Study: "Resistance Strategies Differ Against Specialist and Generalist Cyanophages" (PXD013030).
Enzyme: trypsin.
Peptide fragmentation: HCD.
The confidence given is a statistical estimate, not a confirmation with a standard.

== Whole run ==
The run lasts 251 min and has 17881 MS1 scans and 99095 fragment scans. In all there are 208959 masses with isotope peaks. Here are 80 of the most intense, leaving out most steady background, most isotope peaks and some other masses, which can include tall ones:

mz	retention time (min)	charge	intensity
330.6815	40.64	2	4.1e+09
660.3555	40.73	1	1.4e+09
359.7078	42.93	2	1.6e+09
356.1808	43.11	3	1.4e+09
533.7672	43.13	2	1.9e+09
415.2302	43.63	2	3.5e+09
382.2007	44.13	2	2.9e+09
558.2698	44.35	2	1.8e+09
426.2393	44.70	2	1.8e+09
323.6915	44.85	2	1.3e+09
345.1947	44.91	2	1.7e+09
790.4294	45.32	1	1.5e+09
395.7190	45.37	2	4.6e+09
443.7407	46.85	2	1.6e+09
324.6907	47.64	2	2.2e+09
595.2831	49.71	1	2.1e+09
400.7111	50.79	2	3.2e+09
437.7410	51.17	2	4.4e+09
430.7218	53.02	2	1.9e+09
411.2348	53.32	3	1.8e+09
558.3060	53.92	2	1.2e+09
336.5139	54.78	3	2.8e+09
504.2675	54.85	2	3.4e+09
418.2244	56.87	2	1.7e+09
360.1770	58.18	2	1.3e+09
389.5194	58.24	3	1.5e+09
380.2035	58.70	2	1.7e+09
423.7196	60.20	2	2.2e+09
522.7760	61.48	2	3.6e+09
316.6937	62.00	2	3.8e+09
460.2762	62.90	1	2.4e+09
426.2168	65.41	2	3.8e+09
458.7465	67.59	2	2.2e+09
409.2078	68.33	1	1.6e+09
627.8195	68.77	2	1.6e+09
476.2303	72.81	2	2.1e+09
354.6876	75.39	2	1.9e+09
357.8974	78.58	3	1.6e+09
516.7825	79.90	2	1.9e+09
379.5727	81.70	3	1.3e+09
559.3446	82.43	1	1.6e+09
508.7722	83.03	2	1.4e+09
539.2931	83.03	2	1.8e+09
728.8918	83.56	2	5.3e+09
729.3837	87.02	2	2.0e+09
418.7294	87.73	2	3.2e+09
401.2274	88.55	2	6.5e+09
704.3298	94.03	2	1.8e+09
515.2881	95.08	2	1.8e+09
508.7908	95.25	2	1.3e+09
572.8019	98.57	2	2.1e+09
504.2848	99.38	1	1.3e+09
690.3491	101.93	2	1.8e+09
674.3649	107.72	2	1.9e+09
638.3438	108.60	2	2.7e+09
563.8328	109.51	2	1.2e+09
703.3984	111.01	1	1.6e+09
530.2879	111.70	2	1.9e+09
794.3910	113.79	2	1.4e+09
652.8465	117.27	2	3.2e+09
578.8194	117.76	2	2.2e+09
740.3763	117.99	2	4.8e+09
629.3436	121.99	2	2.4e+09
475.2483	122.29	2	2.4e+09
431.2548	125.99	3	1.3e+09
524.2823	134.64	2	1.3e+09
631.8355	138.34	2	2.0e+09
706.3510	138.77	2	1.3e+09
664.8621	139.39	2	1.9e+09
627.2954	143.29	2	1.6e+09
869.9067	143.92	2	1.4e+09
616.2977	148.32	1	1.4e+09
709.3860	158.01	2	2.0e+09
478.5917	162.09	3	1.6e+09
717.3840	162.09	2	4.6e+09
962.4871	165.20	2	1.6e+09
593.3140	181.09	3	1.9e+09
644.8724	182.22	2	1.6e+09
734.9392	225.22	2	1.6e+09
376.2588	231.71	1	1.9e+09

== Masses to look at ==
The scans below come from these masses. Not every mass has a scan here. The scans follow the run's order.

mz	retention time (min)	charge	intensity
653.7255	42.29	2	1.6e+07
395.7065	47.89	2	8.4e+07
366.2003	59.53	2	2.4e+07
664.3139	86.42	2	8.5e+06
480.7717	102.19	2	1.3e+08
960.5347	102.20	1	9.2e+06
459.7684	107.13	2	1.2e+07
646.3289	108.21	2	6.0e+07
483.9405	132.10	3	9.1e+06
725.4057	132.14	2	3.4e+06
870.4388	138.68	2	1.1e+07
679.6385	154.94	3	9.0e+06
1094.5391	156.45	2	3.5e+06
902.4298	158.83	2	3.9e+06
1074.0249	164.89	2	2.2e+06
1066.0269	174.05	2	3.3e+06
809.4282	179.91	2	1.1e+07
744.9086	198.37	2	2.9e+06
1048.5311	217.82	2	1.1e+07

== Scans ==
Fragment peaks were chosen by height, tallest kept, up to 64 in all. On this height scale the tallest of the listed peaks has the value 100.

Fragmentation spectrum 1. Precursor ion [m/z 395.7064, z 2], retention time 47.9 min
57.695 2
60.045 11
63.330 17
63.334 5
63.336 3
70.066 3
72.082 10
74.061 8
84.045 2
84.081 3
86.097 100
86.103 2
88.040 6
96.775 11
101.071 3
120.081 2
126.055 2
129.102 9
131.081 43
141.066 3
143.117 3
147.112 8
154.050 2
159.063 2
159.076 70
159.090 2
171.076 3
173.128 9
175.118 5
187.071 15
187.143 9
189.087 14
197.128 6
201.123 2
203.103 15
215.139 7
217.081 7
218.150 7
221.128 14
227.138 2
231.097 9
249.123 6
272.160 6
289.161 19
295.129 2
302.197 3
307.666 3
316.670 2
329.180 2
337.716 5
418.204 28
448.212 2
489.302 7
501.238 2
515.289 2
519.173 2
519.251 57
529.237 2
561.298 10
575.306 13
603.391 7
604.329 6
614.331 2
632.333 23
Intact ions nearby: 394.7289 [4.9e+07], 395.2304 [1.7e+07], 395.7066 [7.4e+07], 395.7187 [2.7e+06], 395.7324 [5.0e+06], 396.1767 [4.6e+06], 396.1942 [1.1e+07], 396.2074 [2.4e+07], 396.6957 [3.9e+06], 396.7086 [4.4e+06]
Top candidate: SALTEGGR
Confidence: 99%
Fragment matches: 175.12: y(1) +R, 289.16: y(3) +GG, 418.20: y(4) +E, 519.25: y(5) +T, 632.33: y(6) +L, 316.67: y(6)²⁺, 159.08: b(2) +SA, 272.16: b(3) +L, 501.24: y(5)-H2O, 307.67: y(6)-H2O²⁺, 141.07: b(2)-H2O, 60.05: a(1), 131.08: a(2), 187.07: internal EG, 187.14: internal LT-CO, 197.13: internal LT-H2O, 203.10: internal TE-CO, 215.14: internal LT, 231.10: internal TE, 74.06: imm(T), 84.05: imm(E-H2O), 86.10: imm(L/I)

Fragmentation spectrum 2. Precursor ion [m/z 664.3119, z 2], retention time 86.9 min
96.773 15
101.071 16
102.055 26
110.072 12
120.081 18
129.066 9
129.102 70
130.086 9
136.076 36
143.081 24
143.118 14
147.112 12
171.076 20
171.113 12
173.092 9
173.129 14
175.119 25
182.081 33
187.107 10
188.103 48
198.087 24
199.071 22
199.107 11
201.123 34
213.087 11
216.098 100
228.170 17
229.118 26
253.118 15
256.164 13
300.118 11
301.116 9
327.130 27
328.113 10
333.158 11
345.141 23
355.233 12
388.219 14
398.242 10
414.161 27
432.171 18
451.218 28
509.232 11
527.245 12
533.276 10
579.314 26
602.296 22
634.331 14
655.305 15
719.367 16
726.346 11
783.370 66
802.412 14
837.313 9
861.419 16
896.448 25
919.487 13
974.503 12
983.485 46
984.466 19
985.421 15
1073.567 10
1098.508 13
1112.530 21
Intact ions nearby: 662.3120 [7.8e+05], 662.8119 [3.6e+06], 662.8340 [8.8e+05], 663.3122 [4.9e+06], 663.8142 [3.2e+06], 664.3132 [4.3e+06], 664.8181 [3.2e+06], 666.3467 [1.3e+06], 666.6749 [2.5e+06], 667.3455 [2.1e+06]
Top candidate: NTESLGM[Oxidation]KPTAY
Confidence: 99%
Fragment matches: 182.08: y(1) +Y, 253.12: y(2) +A, 451.22: y(4) +PT, 579.31: y(5) +K, 726.35: y(6) +M[Oxidation], 783.37: y(7) +G, 896.45: y(8) +L, 983.49: y(9) +S, 1112.53: y(10) +E, 216.10: b(2) +NT, 345.14: b(3) +E, 432.17: b(4) +S, 719.37: y(7)-CH4SO, 919.49: y(9)-CH4SO, 198.09: b(2)-H2O, 199.07: b(2)-NH3, 327.13: b(3)-H2O, 328.11: b(3)-NH3, 414.16: b(4)-H2O, 527.25: b(5)-H2O, 188.10: a(2), 655.31: prec-H2O²⁺, 143.12: internal LG-CO, 171.11: internal LG, 173.09: internal TA, 173.13: internal SL-CO, 199.11: internal PT, 201.12: internal SL, 333.16: internal GM[Oxidation]K, 398.24: internal KPTA, 102.06: imm(E), 136.08: imm(Y)

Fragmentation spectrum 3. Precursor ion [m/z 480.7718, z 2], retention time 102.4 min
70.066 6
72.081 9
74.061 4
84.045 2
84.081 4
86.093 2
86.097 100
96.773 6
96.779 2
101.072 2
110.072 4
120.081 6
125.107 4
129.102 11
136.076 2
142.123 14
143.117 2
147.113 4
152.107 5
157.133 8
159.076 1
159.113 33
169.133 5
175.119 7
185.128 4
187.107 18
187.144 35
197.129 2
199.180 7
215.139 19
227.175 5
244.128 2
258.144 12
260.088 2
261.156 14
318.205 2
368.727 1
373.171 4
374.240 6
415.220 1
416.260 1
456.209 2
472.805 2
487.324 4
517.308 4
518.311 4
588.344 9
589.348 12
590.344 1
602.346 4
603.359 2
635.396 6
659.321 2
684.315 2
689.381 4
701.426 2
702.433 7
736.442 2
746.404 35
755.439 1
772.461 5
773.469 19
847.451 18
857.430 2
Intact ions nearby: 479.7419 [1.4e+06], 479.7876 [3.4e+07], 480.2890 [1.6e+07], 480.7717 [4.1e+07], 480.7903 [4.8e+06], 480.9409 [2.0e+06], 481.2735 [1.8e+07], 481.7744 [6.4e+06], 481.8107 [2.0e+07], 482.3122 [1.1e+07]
Top candidate: LTGSDLLNK
Confidence: 99%
Fragment matches: 147.11: y(1) +K, 261.16: y(2) +N, 374.24: y(3) +L, 487.32: y(4) +L, 602.35: y(5) +D, 689.38: y(6) +S, 746.40: y(7) +G, 847.45: y(8) +T, 215.14: b(2) +LT, 129.10: y(1)-H2O, 244.13: y(2)-NH3, 415.22: y(8)-H2O²⁺, 197.13: b(2)-H2O, 456.21: b(5)-H2O, 187.14: a(2), 159.08: internal TG, 199.18: internal LL-CO, 227.18: internal LL, 260.09: internal GSD, 373.17: internal GSDL, 74.06: imm(T), 84.08: imm(K-NH3), 86.10: imm(L/I)

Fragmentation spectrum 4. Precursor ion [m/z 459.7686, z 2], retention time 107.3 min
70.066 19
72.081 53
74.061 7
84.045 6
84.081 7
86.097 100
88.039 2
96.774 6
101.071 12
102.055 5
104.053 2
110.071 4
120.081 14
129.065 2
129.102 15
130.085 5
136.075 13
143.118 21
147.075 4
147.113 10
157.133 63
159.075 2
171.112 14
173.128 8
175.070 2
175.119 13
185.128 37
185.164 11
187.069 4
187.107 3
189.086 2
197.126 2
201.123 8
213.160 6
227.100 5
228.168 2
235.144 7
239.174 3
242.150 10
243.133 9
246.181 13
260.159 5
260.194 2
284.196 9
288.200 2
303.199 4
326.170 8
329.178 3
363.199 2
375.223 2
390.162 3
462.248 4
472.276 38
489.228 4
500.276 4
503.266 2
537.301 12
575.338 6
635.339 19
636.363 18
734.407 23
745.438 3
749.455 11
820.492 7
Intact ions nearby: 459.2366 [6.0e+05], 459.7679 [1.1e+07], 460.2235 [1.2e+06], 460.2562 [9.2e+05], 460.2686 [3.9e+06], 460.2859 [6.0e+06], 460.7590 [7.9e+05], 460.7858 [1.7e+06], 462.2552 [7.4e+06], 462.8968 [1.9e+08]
Top candidate: ALVYPEVK
Confidence: 99%
Fragment matches: 147.11: y(1) +K, 246.18: y(2) +V, 375.22: y(3) +E, 472.28: y(4) +P, 635.34: y(5) +Y, 734.41: y(6) +V, 185.13: b(2) +AL, 284.20: b(3) +V, 129.10: y(1)-H2O, 130.09: y(1)-NH3, 157.13: a(2), 185.16: internal LV-CO, 213.16: internal LV, 227.10: internal PE, 326.17: internal PEV, 70.07: imm(P), 72.08: imm(V), 84.05: imm(E-H2O), 84.08: imm(K-NH3), 86.10: imm(L/I), 102.06: imm(E), 136.08: imm(Y)

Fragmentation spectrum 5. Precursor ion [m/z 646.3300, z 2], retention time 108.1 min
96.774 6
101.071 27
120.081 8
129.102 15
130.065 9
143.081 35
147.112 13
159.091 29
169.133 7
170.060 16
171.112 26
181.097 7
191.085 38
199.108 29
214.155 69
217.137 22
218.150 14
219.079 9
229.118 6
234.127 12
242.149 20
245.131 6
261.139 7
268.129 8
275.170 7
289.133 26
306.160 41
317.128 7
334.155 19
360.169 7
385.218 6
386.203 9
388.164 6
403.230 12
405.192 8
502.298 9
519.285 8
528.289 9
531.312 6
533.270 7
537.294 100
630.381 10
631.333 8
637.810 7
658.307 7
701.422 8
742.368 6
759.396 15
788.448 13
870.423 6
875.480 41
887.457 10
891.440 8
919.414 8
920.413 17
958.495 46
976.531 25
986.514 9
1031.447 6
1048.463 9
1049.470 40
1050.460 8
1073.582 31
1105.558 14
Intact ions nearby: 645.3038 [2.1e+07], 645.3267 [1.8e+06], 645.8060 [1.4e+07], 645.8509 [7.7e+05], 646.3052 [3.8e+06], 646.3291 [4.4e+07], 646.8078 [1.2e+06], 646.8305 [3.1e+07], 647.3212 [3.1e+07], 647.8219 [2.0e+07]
Top candidate: SMPTSSAVDVVAK
Confidence: 99%
Fragment matches: 147.11: y(1) +K, 218.15: y(2) +A, 531.31: y(5) +DVV, 630.38: y(6) +V, 701.42: y(7) +A, 788.45: y(8) +S, 875.48: y(9) +S, 976.53: y(10) +T, 1073.58: y(11) +P, 537.29: y(11)²⁺, 219.08: b(2) +SM, 129.10: y(1)-H2O, 528.29: y(11)-H2O²⁺, 191.09: a(2)

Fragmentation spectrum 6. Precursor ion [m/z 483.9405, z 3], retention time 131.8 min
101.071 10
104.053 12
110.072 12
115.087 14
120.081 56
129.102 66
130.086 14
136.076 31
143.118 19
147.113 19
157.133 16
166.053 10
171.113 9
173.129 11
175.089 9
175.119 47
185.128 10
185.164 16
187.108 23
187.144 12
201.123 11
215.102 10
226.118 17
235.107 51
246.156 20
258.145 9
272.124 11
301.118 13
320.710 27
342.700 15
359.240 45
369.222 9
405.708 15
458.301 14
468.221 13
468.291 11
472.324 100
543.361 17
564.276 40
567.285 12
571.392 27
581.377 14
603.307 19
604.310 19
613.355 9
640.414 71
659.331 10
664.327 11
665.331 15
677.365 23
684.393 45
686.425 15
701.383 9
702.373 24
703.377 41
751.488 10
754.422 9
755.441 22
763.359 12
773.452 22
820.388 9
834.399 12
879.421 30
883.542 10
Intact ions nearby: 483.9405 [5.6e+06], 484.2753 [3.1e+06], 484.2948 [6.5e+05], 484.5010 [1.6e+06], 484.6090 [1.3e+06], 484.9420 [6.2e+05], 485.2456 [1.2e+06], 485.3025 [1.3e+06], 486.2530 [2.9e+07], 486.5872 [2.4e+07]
Top candidate: KYGSAGISDVLIAR
Confidence: 99%
Fragment matches: 175.12: y(1) +R, 246.16: y(2) +A, 359.24: y(3) +I, 472.32: y(4) +L, 571.39: y(5) +V, 686.43: y(6) +D, 773.45: y(7) +S, 564.28: b(6), 677.37: b(7) +I, 879.42: b(9) +SD, 755.44: y(7)-H2O, 258.15: internal GIS, 136.08: imm(Y)

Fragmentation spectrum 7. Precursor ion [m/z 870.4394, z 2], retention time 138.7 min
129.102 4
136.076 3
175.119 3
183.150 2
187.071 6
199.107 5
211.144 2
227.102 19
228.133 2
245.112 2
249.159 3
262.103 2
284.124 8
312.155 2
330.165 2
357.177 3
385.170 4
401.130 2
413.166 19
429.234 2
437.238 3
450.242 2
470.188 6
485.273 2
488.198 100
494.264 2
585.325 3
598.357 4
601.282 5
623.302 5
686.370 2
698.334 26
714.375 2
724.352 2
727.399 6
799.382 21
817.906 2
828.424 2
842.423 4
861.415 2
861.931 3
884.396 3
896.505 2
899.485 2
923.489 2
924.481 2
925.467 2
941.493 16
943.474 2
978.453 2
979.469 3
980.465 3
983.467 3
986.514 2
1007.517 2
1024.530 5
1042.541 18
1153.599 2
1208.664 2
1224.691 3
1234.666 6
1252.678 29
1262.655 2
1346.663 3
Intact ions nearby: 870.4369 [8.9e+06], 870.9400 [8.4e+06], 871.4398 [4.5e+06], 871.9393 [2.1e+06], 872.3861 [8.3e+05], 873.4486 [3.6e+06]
Top candidate: LNEKLEDVTPLPEGEG
Confidence: 99%
Fragment matches: 262.10: y(3) +GEG, 488.20: y(5) +PE, 601.28: y(6) +L, 698.33: y(7) +P, 799.38: y(8) +T, 228.13: b(2) +LN, 357.18: b(3) +E, 485.27: b(4) +K, 598.36: b(5) +L, 727.40: b(6) +E, 842.42: b(7) +D, 941.49: b(8) +V, 1042.54: b(9) +T, 1252.68: b(11) +PL, 187.07: y(2)-H2O, 470.19: y(5)-H2O, 923.49: b(8)-H2O, 1024.53: b(9)-H2O, 1234.67: b(11)-H2O, 861.93: prec-NH3²⁺, 183.15: internal PL-CO, 199.11: internal TP, 211.14: internal PL, 227.10: internal PE, 284.12: internal PEG, 413.17: internal PEGE, 437.24: internal PLPE, 623.30: internal PLPEGE

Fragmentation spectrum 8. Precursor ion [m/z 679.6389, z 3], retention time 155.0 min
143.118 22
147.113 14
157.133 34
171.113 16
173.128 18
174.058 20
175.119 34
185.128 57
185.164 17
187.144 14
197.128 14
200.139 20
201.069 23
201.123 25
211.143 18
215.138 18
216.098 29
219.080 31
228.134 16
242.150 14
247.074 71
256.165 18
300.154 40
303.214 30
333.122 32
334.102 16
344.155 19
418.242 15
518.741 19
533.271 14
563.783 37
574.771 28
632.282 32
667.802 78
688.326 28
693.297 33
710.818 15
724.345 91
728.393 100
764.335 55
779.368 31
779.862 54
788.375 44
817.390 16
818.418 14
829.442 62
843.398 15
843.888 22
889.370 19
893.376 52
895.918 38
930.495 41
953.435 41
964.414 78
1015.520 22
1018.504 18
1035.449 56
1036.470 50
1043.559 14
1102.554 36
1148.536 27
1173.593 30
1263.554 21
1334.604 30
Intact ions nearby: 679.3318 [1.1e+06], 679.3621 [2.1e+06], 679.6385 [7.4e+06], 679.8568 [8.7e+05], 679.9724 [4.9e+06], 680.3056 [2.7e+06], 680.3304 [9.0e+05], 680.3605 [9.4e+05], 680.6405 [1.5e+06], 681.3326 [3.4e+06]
Top candidate: MDSQQLADLAAEAC[Carbamidomethyl]DDRK
Confidence: 99%
Fragment matches: 147.11: y(1) +K, 303.21: y(2) +R, 418.24: y(3) +D, 533.27: y(4) +D, 693.30: y(5) +C[Carbamidomethyl], 764.34: y(6) +A, 893.38: y(7) +E, 964.41: y(8) +A, 1035.45: y(9) +A, 1148.54: y(10) +L, 574.77: y(10)²⁺, 1263.55: y(11) +D, 632.28: y(11)²⁺, 1334.60: y(12) +A, 667.80: y(12)²⁺, 724.35: y(13)²⁺ +L, 788.38: y(14)²⁺ +Q, 895.92: y(16)²⁺ +SQ, 953.44: y(17)²⁺ +D, 247.07: b(2) +MD, 889.37: b(8), 779.37: y(14)-H2O²⁺, 779.86: y(14)-NH3²⁺, 843.40: y(15)-H2O²⁺, 843.89: y(15)-NH3²⁺, 219.08: a(2), 157.13: internal LA-CO, 185.13: internal LA, 216.10: internal SQ, 242.15: internal QL, 256.17: internal LAA, 300.15: internal LAD, 344.16: internal SQQ

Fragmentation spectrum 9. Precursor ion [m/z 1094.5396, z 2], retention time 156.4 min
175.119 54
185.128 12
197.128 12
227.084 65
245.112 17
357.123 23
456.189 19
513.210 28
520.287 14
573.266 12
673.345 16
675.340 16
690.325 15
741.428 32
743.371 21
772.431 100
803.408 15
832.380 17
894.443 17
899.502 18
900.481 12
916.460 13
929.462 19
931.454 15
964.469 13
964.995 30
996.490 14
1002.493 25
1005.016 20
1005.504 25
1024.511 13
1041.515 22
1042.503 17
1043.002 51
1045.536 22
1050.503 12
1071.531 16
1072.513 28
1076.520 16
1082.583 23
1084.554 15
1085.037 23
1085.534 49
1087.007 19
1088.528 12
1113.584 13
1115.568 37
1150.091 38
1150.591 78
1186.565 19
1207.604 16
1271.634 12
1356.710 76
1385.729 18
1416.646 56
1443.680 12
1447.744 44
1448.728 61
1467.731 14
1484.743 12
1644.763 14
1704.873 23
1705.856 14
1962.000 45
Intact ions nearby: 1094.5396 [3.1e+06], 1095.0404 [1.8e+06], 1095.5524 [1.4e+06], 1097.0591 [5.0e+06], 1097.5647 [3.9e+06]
Top candidate: [Acetyl]-M[Oxidation]VSVEQANGVLAQIQDAGSGR
Confidence: 55%
Fragment matches: 175.12: y(1) +R, 690.33: y(7), 803.41: y(8) +I, 931.45: y(9) +Q, 1002.49: y(10) +A, 1115.57: y(11) +L, 1385.73: y(14) +NGV, 1186.57: b(11), 1085.53: prec-H2O²⁺

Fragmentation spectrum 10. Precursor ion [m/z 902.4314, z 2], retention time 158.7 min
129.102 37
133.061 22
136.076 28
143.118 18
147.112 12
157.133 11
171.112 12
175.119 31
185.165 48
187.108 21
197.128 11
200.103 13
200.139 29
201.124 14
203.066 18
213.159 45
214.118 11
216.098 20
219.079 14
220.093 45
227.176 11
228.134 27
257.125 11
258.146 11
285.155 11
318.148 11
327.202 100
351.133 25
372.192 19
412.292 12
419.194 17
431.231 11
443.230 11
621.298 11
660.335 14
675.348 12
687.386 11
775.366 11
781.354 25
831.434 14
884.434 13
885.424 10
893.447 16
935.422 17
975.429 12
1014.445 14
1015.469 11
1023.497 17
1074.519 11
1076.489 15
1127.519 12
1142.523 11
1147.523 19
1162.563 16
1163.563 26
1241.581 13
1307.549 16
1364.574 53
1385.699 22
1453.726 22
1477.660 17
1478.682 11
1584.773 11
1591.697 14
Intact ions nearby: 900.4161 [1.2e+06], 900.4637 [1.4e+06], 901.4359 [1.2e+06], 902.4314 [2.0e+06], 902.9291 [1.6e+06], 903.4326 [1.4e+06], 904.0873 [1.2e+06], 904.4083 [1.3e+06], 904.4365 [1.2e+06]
Top candidate: LVNLGC[Carbamidomethyl]ATGHPSFVMSN
Confidence: 99%
Fragment matches: 133.06: y(1) +N, 220.09: y(2) +S, 351.13: y(3) +M, 781.35: y(7), 975.43: y(9) +GH, 1076.49: y(10) +T, 1147.52: y(11) +A, 1307.55: y(12) +C[Carbamidomethyl], 1364.57: y(13) +G, 1477.66: y(14) +L, 1591.70: y(15) +N, 213.16: b(2) +LV, 327.20: b(3) +N, 1023.50: b(10), 1453.73: b(14), 1584.77: b(15) +M, 203.07: y(2)-NH3, 185.17: a(2), 143.12: internal LG-CO, 171.11: internal LG, 200.14: internal NL-CO, 214.12: internal VN, 219.08: internal MS, 228.13: internal NL, 285.16: internal NLG, 318.15: internal VMS, 431.23: internal PSFV

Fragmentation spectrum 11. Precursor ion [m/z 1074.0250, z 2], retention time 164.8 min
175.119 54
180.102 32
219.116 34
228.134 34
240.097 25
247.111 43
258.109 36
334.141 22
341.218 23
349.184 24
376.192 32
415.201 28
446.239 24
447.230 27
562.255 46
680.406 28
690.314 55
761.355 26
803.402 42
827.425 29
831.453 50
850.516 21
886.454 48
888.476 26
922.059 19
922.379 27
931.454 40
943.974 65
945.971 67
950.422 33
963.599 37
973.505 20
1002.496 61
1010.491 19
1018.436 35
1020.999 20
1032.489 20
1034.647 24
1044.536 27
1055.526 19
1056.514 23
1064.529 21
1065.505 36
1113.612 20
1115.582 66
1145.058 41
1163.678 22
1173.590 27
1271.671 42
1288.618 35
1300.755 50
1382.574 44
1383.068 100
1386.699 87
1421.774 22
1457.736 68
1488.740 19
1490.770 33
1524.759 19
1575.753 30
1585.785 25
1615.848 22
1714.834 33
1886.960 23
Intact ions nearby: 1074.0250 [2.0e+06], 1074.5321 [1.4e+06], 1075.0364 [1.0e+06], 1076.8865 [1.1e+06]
Top candidate: M[Oxidation]VSVEQAN[Deamidated]GVLAQIQDAGSGR
Confidence: 99%
Fragment matches: 175.12: y(1) +R, 376.19: y(4) +GSG, 447.23: y(5) +A, 803.40: y(8) +IQD, 931.45: y(9) +Q, 1002.50: y(10) +A, 1115.58: y(11) +L, 1271.67: y(13) +GV, 1386.70: y(14) +N[Deamidated], 1714.83: y(17) +EQA, 247.11: b(2) +M[Oxidation]V, 334.14: b(3) +S, 562.26: b(5) +VE, 690.31: b(6) +Q, 761.36: b(7) +A, 1457.74: b(14), 1585.79: b(15) +Q, 415.20: b(4)-H2O, 219.12: a(2), 1065.51: prec-NH3²⁺, 341.22: internal GVLA

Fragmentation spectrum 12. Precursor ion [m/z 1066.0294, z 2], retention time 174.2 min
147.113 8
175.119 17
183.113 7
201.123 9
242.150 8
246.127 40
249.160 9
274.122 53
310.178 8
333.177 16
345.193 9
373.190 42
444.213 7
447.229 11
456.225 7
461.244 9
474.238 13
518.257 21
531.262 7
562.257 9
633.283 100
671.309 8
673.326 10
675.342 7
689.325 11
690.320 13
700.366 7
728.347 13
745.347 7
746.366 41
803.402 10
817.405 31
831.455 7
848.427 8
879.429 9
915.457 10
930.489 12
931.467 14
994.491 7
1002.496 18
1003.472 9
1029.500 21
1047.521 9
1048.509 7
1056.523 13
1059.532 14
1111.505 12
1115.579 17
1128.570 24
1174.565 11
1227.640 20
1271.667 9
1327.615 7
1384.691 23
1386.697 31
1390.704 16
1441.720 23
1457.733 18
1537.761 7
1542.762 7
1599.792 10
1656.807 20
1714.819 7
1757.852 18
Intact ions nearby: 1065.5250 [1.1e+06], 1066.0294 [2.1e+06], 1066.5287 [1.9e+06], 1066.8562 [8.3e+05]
Relative to scan 11, the neutral mass is about 15.99 Da lighter. Shared peaks include scan 11's y(5), y(8), y(9), y(10), y(11), y(13), y(14) and y(17). Shifted by that mass: that scan's b(7) to 745.35, b(14) to 1441.72.
Top candidate: MVSVEQAN[Deamidated]GVLAQIQDAGSGR
Confidence: 99%
Fragment matches: 175.12: y(1) +R, 447.23: y(5), 562.26: y(6) +D, 690.32: y(7) +Q, 803.40: y(8) +I, 931.47: y(9) +Q, 1002.50: y(10) +A, 1115.58: y(11) +L, 1271.67: y(13) +GV, 1386.70: y(14) +N[Deamidated], 1457.73: y(15) +A, 1714.82: y(17) +EQ, 745.35: b(7), 1441.72: b(14)

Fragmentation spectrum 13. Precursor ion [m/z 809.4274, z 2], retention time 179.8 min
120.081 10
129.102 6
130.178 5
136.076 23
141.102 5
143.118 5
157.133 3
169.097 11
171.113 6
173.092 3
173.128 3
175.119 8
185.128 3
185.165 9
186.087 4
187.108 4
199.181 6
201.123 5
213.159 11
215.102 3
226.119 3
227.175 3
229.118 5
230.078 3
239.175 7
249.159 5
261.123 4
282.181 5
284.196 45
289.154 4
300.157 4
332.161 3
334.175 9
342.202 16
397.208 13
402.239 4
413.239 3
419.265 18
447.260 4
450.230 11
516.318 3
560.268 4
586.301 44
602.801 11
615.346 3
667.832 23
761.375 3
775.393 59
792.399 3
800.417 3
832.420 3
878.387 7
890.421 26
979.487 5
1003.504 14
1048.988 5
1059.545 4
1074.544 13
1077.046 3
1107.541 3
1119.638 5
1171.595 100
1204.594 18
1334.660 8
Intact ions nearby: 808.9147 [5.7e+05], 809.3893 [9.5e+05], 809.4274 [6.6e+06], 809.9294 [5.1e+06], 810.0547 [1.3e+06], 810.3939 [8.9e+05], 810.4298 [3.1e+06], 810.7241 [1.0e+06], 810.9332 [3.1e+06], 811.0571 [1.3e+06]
Top candidate: LGIYPAIDPLDSTSR
Confidence: 99%
Fragment matches: 175.12: y(1) +R, 450.23: y(4) +STS, 775.39: y(7) +PLD, 890.42: y(8) +D, 1003.50: y(9) +I, 1074.54: y(10) +A, 1171.60: y(11) +P, 586.30: y(11)²⁺, 1334.66: y(12) +Y, 667.83: y(12)²⁺, 171.11: b(2) +LG, 284.20: b(3) +I, 447.26: b(4) +Y, 615.35: b(6) +PA, 143.12: a(2), 419.27: a(4), 800.42: prec-H2O²⁺, 141.10: internal PA-CO, 157.13: internal AI-CO, 169.10: internal PA, 185.13: internal AI, 201.12: internal ID-CO, 229.12: internal ID, 261.12: internal YP, 282.18: internal PAI, 300.16: internal AID, 332.16: internal YPA, 334.18: internal GIY, 397.21: internal PAID, 136.08: imm(Y)

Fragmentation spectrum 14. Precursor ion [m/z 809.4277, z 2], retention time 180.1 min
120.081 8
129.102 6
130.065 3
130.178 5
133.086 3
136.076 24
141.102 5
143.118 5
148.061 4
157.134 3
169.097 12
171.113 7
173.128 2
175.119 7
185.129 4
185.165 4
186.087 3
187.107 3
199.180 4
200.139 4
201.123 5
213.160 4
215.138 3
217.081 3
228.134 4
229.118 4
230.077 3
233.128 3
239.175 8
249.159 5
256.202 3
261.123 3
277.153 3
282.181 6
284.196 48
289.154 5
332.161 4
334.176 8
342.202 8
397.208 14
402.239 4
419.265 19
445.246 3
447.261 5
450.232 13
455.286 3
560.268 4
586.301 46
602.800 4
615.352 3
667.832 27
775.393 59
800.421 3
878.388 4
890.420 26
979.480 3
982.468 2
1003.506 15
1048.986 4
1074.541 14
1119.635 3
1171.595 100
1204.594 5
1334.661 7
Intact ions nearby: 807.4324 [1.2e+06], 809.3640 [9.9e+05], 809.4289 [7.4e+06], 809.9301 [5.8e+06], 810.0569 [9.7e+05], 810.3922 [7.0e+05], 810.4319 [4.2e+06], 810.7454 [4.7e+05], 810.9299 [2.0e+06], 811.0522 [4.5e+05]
Same precursor as scan 13 and at about the same time. Recurring here: scan 13's y(7), y(8), y(9), y(10), y(11), y(11)²⁺, y(12) and y(12)²⁺.
Top candidate: LGIYPAIDPLDSTSR
Confidence: 99%
Fragment matches: 175.12: y(1) +R, 450.23: y(4) +STS, 775.39: y(7) +PLD, 890.42: y(8) +D, 1003.51: y(9) +I, 1074.54: y(10) +A, 1171.60: y(11) +P, 586.30: y(11)²⁺, 1334.66: y(12) +Y, 667.83: y(12)²⁺, 171.11: b(2) +LG, 284.20: b(3) +I, 447.26: b(4) +Y, 615.35: b(6) +PA, 143.12: a(2), 256.20: a(3), 419.27: a(4), 800.42: prec-H2O²⁺, 141.10: internal PA-CO, 157.13: internal AI-CO, 169.10: internal PA, 185.13: internal AI, 201.12: internal ID-CO, 229.12: internal ID, 233.13: internal YP-CO, 249.16: internal IY-CO, 261.12: internal YP, 277.15: internal IY, 282.18: internal PAI, 332.16: internal YPA, 334.18: internal GIY, 397.21: internal PAID, 445.25: internal IYPA, 136.08: imm(Y)

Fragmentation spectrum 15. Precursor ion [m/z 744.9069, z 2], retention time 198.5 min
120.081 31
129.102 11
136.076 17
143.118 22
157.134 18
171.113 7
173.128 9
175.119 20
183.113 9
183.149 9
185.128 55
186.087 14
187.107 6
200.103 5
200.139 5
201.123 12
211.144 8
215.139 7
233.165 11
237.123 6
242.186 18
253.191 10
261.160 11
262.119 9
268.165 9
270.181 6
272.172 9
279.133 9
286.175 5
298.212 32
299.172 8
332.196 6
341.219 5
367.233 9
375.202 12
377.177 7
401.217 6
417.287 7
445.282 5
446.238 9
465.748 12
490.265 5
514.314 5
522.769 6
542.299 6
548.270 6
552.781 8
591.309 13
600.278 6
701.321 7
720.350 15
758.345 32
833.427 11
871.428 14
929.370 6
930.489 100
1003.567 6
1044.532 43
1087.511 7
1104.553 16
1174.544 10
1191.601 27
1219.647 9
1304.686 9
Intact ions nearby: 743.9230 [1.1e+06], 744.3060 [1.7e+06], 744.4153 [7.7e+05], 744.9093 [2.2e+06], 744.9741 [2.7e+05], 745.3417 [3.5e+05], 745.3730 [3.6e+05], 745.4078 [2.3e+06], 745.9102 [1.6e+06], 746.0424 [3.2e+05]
Top candidate: IALFNPIETISRD
Confidence: 99%
Fragment matches: 377.18: y(3) +SRD, 490.27: y(4) +I, 591.31: y(5) +T, 720.35: y(6) +E, 930.49: y(8) +PI, 465.75: y(8)²⁺, 1044.53: y(9) +N, 522.77: y(9)²⁺, 1191.60: y(10) +F, 1304.69: y(11) +L, 185.13: b(2) +IA, 298.21: b(3) +L, 445.28: b(4) +F, 542.30: b(5)-NH3, 157.13: a(2), 417.29: a(4), 173.13: internal IS-CO, 183.11: internal IS-H2O, 183.15: internal PI-CO, 201.12: internal IS, 211.14: internal PI, 215.14: internal TI, 233.17: internal LF-CO, 261.16: internal LF, 262.12: internal FN, 332.20: internal ALF, 375.20: internal LFN, 446.24: internal ALFN, 120.08: imm(F)

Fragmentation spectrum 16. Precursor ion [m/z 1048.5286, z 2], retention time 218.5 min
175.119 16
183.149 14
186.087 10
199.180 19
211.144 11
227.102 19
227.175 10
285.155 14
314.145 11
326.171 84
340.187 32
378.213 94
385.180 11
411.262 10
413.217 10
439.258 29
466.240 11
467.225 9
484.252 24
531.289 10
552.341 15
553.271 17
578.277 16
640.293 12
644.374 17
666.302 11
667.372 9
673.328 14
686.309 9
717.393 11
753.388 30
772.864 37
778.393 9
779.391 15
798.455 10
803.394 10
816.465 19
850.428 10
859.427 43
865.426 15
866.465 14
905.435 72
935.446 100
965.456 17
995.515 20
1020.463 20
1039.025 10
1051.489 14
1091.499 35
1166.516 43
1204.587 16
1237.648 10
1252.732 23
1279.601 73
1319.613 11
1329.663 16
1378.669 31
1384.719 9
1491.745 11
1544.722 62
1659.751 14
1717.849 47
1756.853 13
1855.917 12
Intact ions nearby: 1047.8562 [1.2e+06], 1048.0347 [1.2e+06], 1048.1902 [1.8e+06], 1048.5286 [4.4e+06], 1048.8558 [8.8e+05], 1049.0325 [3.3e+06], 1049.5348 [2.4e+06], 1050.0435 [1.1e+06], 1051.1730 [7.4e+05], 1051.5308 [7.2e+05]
Top candidate: LLPLDPQDIADPEDEIFR
Confidence: 99%
Fragment matches: 175.12: y(1) +R, 905.44: y(7), 1020.46: y(8) +D, 1091.50: y(9) +A, 1204.59: y(10) +I, 1319.61: y(11) +D, 1544.72: y(13) +PQ, 772.86: y(13)²⁺, 1659.75: y(14) +D, 935.45: y(16)²⁺ +PL, 227.18: b(2) +LL, 552.34: b(5) +PLD, 1756.85: b(16)-H2O, 199.18: a(2), 326.17: internal PLD, 439.26: internal LPLD, 640.29: internal PQDIAD

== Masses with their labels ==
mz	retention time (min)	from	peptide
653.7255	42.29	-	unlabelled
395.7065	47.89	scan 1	SALTEGGR
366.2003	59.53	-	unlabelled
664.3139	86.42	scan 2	NTESLGM[Oxidation]KPTAY
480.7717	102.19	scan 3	LTGSDLLNK
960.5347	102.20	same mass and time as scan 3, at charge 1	LTGSDLLNK
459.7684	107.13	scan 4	ALVYPEVK
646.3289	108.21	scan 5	SMPTSSAVDVVAK
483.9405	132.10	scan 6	KYGSAGISDVLIAR
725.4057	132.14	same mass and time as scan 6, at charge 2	KYGSAGISDVLIAR
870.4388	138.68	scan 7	LNEKLEDVTPLPEGEG
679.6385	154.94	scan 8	MDSQQLADLAAEAC[Carbamidomethyl]DDRK
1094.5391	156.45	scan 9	[Acetyl]-M[Oxidation]VSVEQANGVLAQIQDAGSGR (uncertain)
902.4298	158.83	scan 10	LVNLGC[Carbamidomethyl]ATGHPSFVMSN
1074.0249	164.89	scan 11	M[Oxidation]VSVEQAN[Deamidated]GVLAQIQDAGSGR
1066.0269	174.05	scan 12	MVSVEQAN[Deamidated]GVLAQIQDAGSGR
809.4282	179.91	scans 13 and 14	LGIYPAIDPLDSTSR
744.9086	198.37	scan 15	IALFNPIETISRD
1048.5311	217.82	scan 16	LLPLDPQDIADPEDEIFR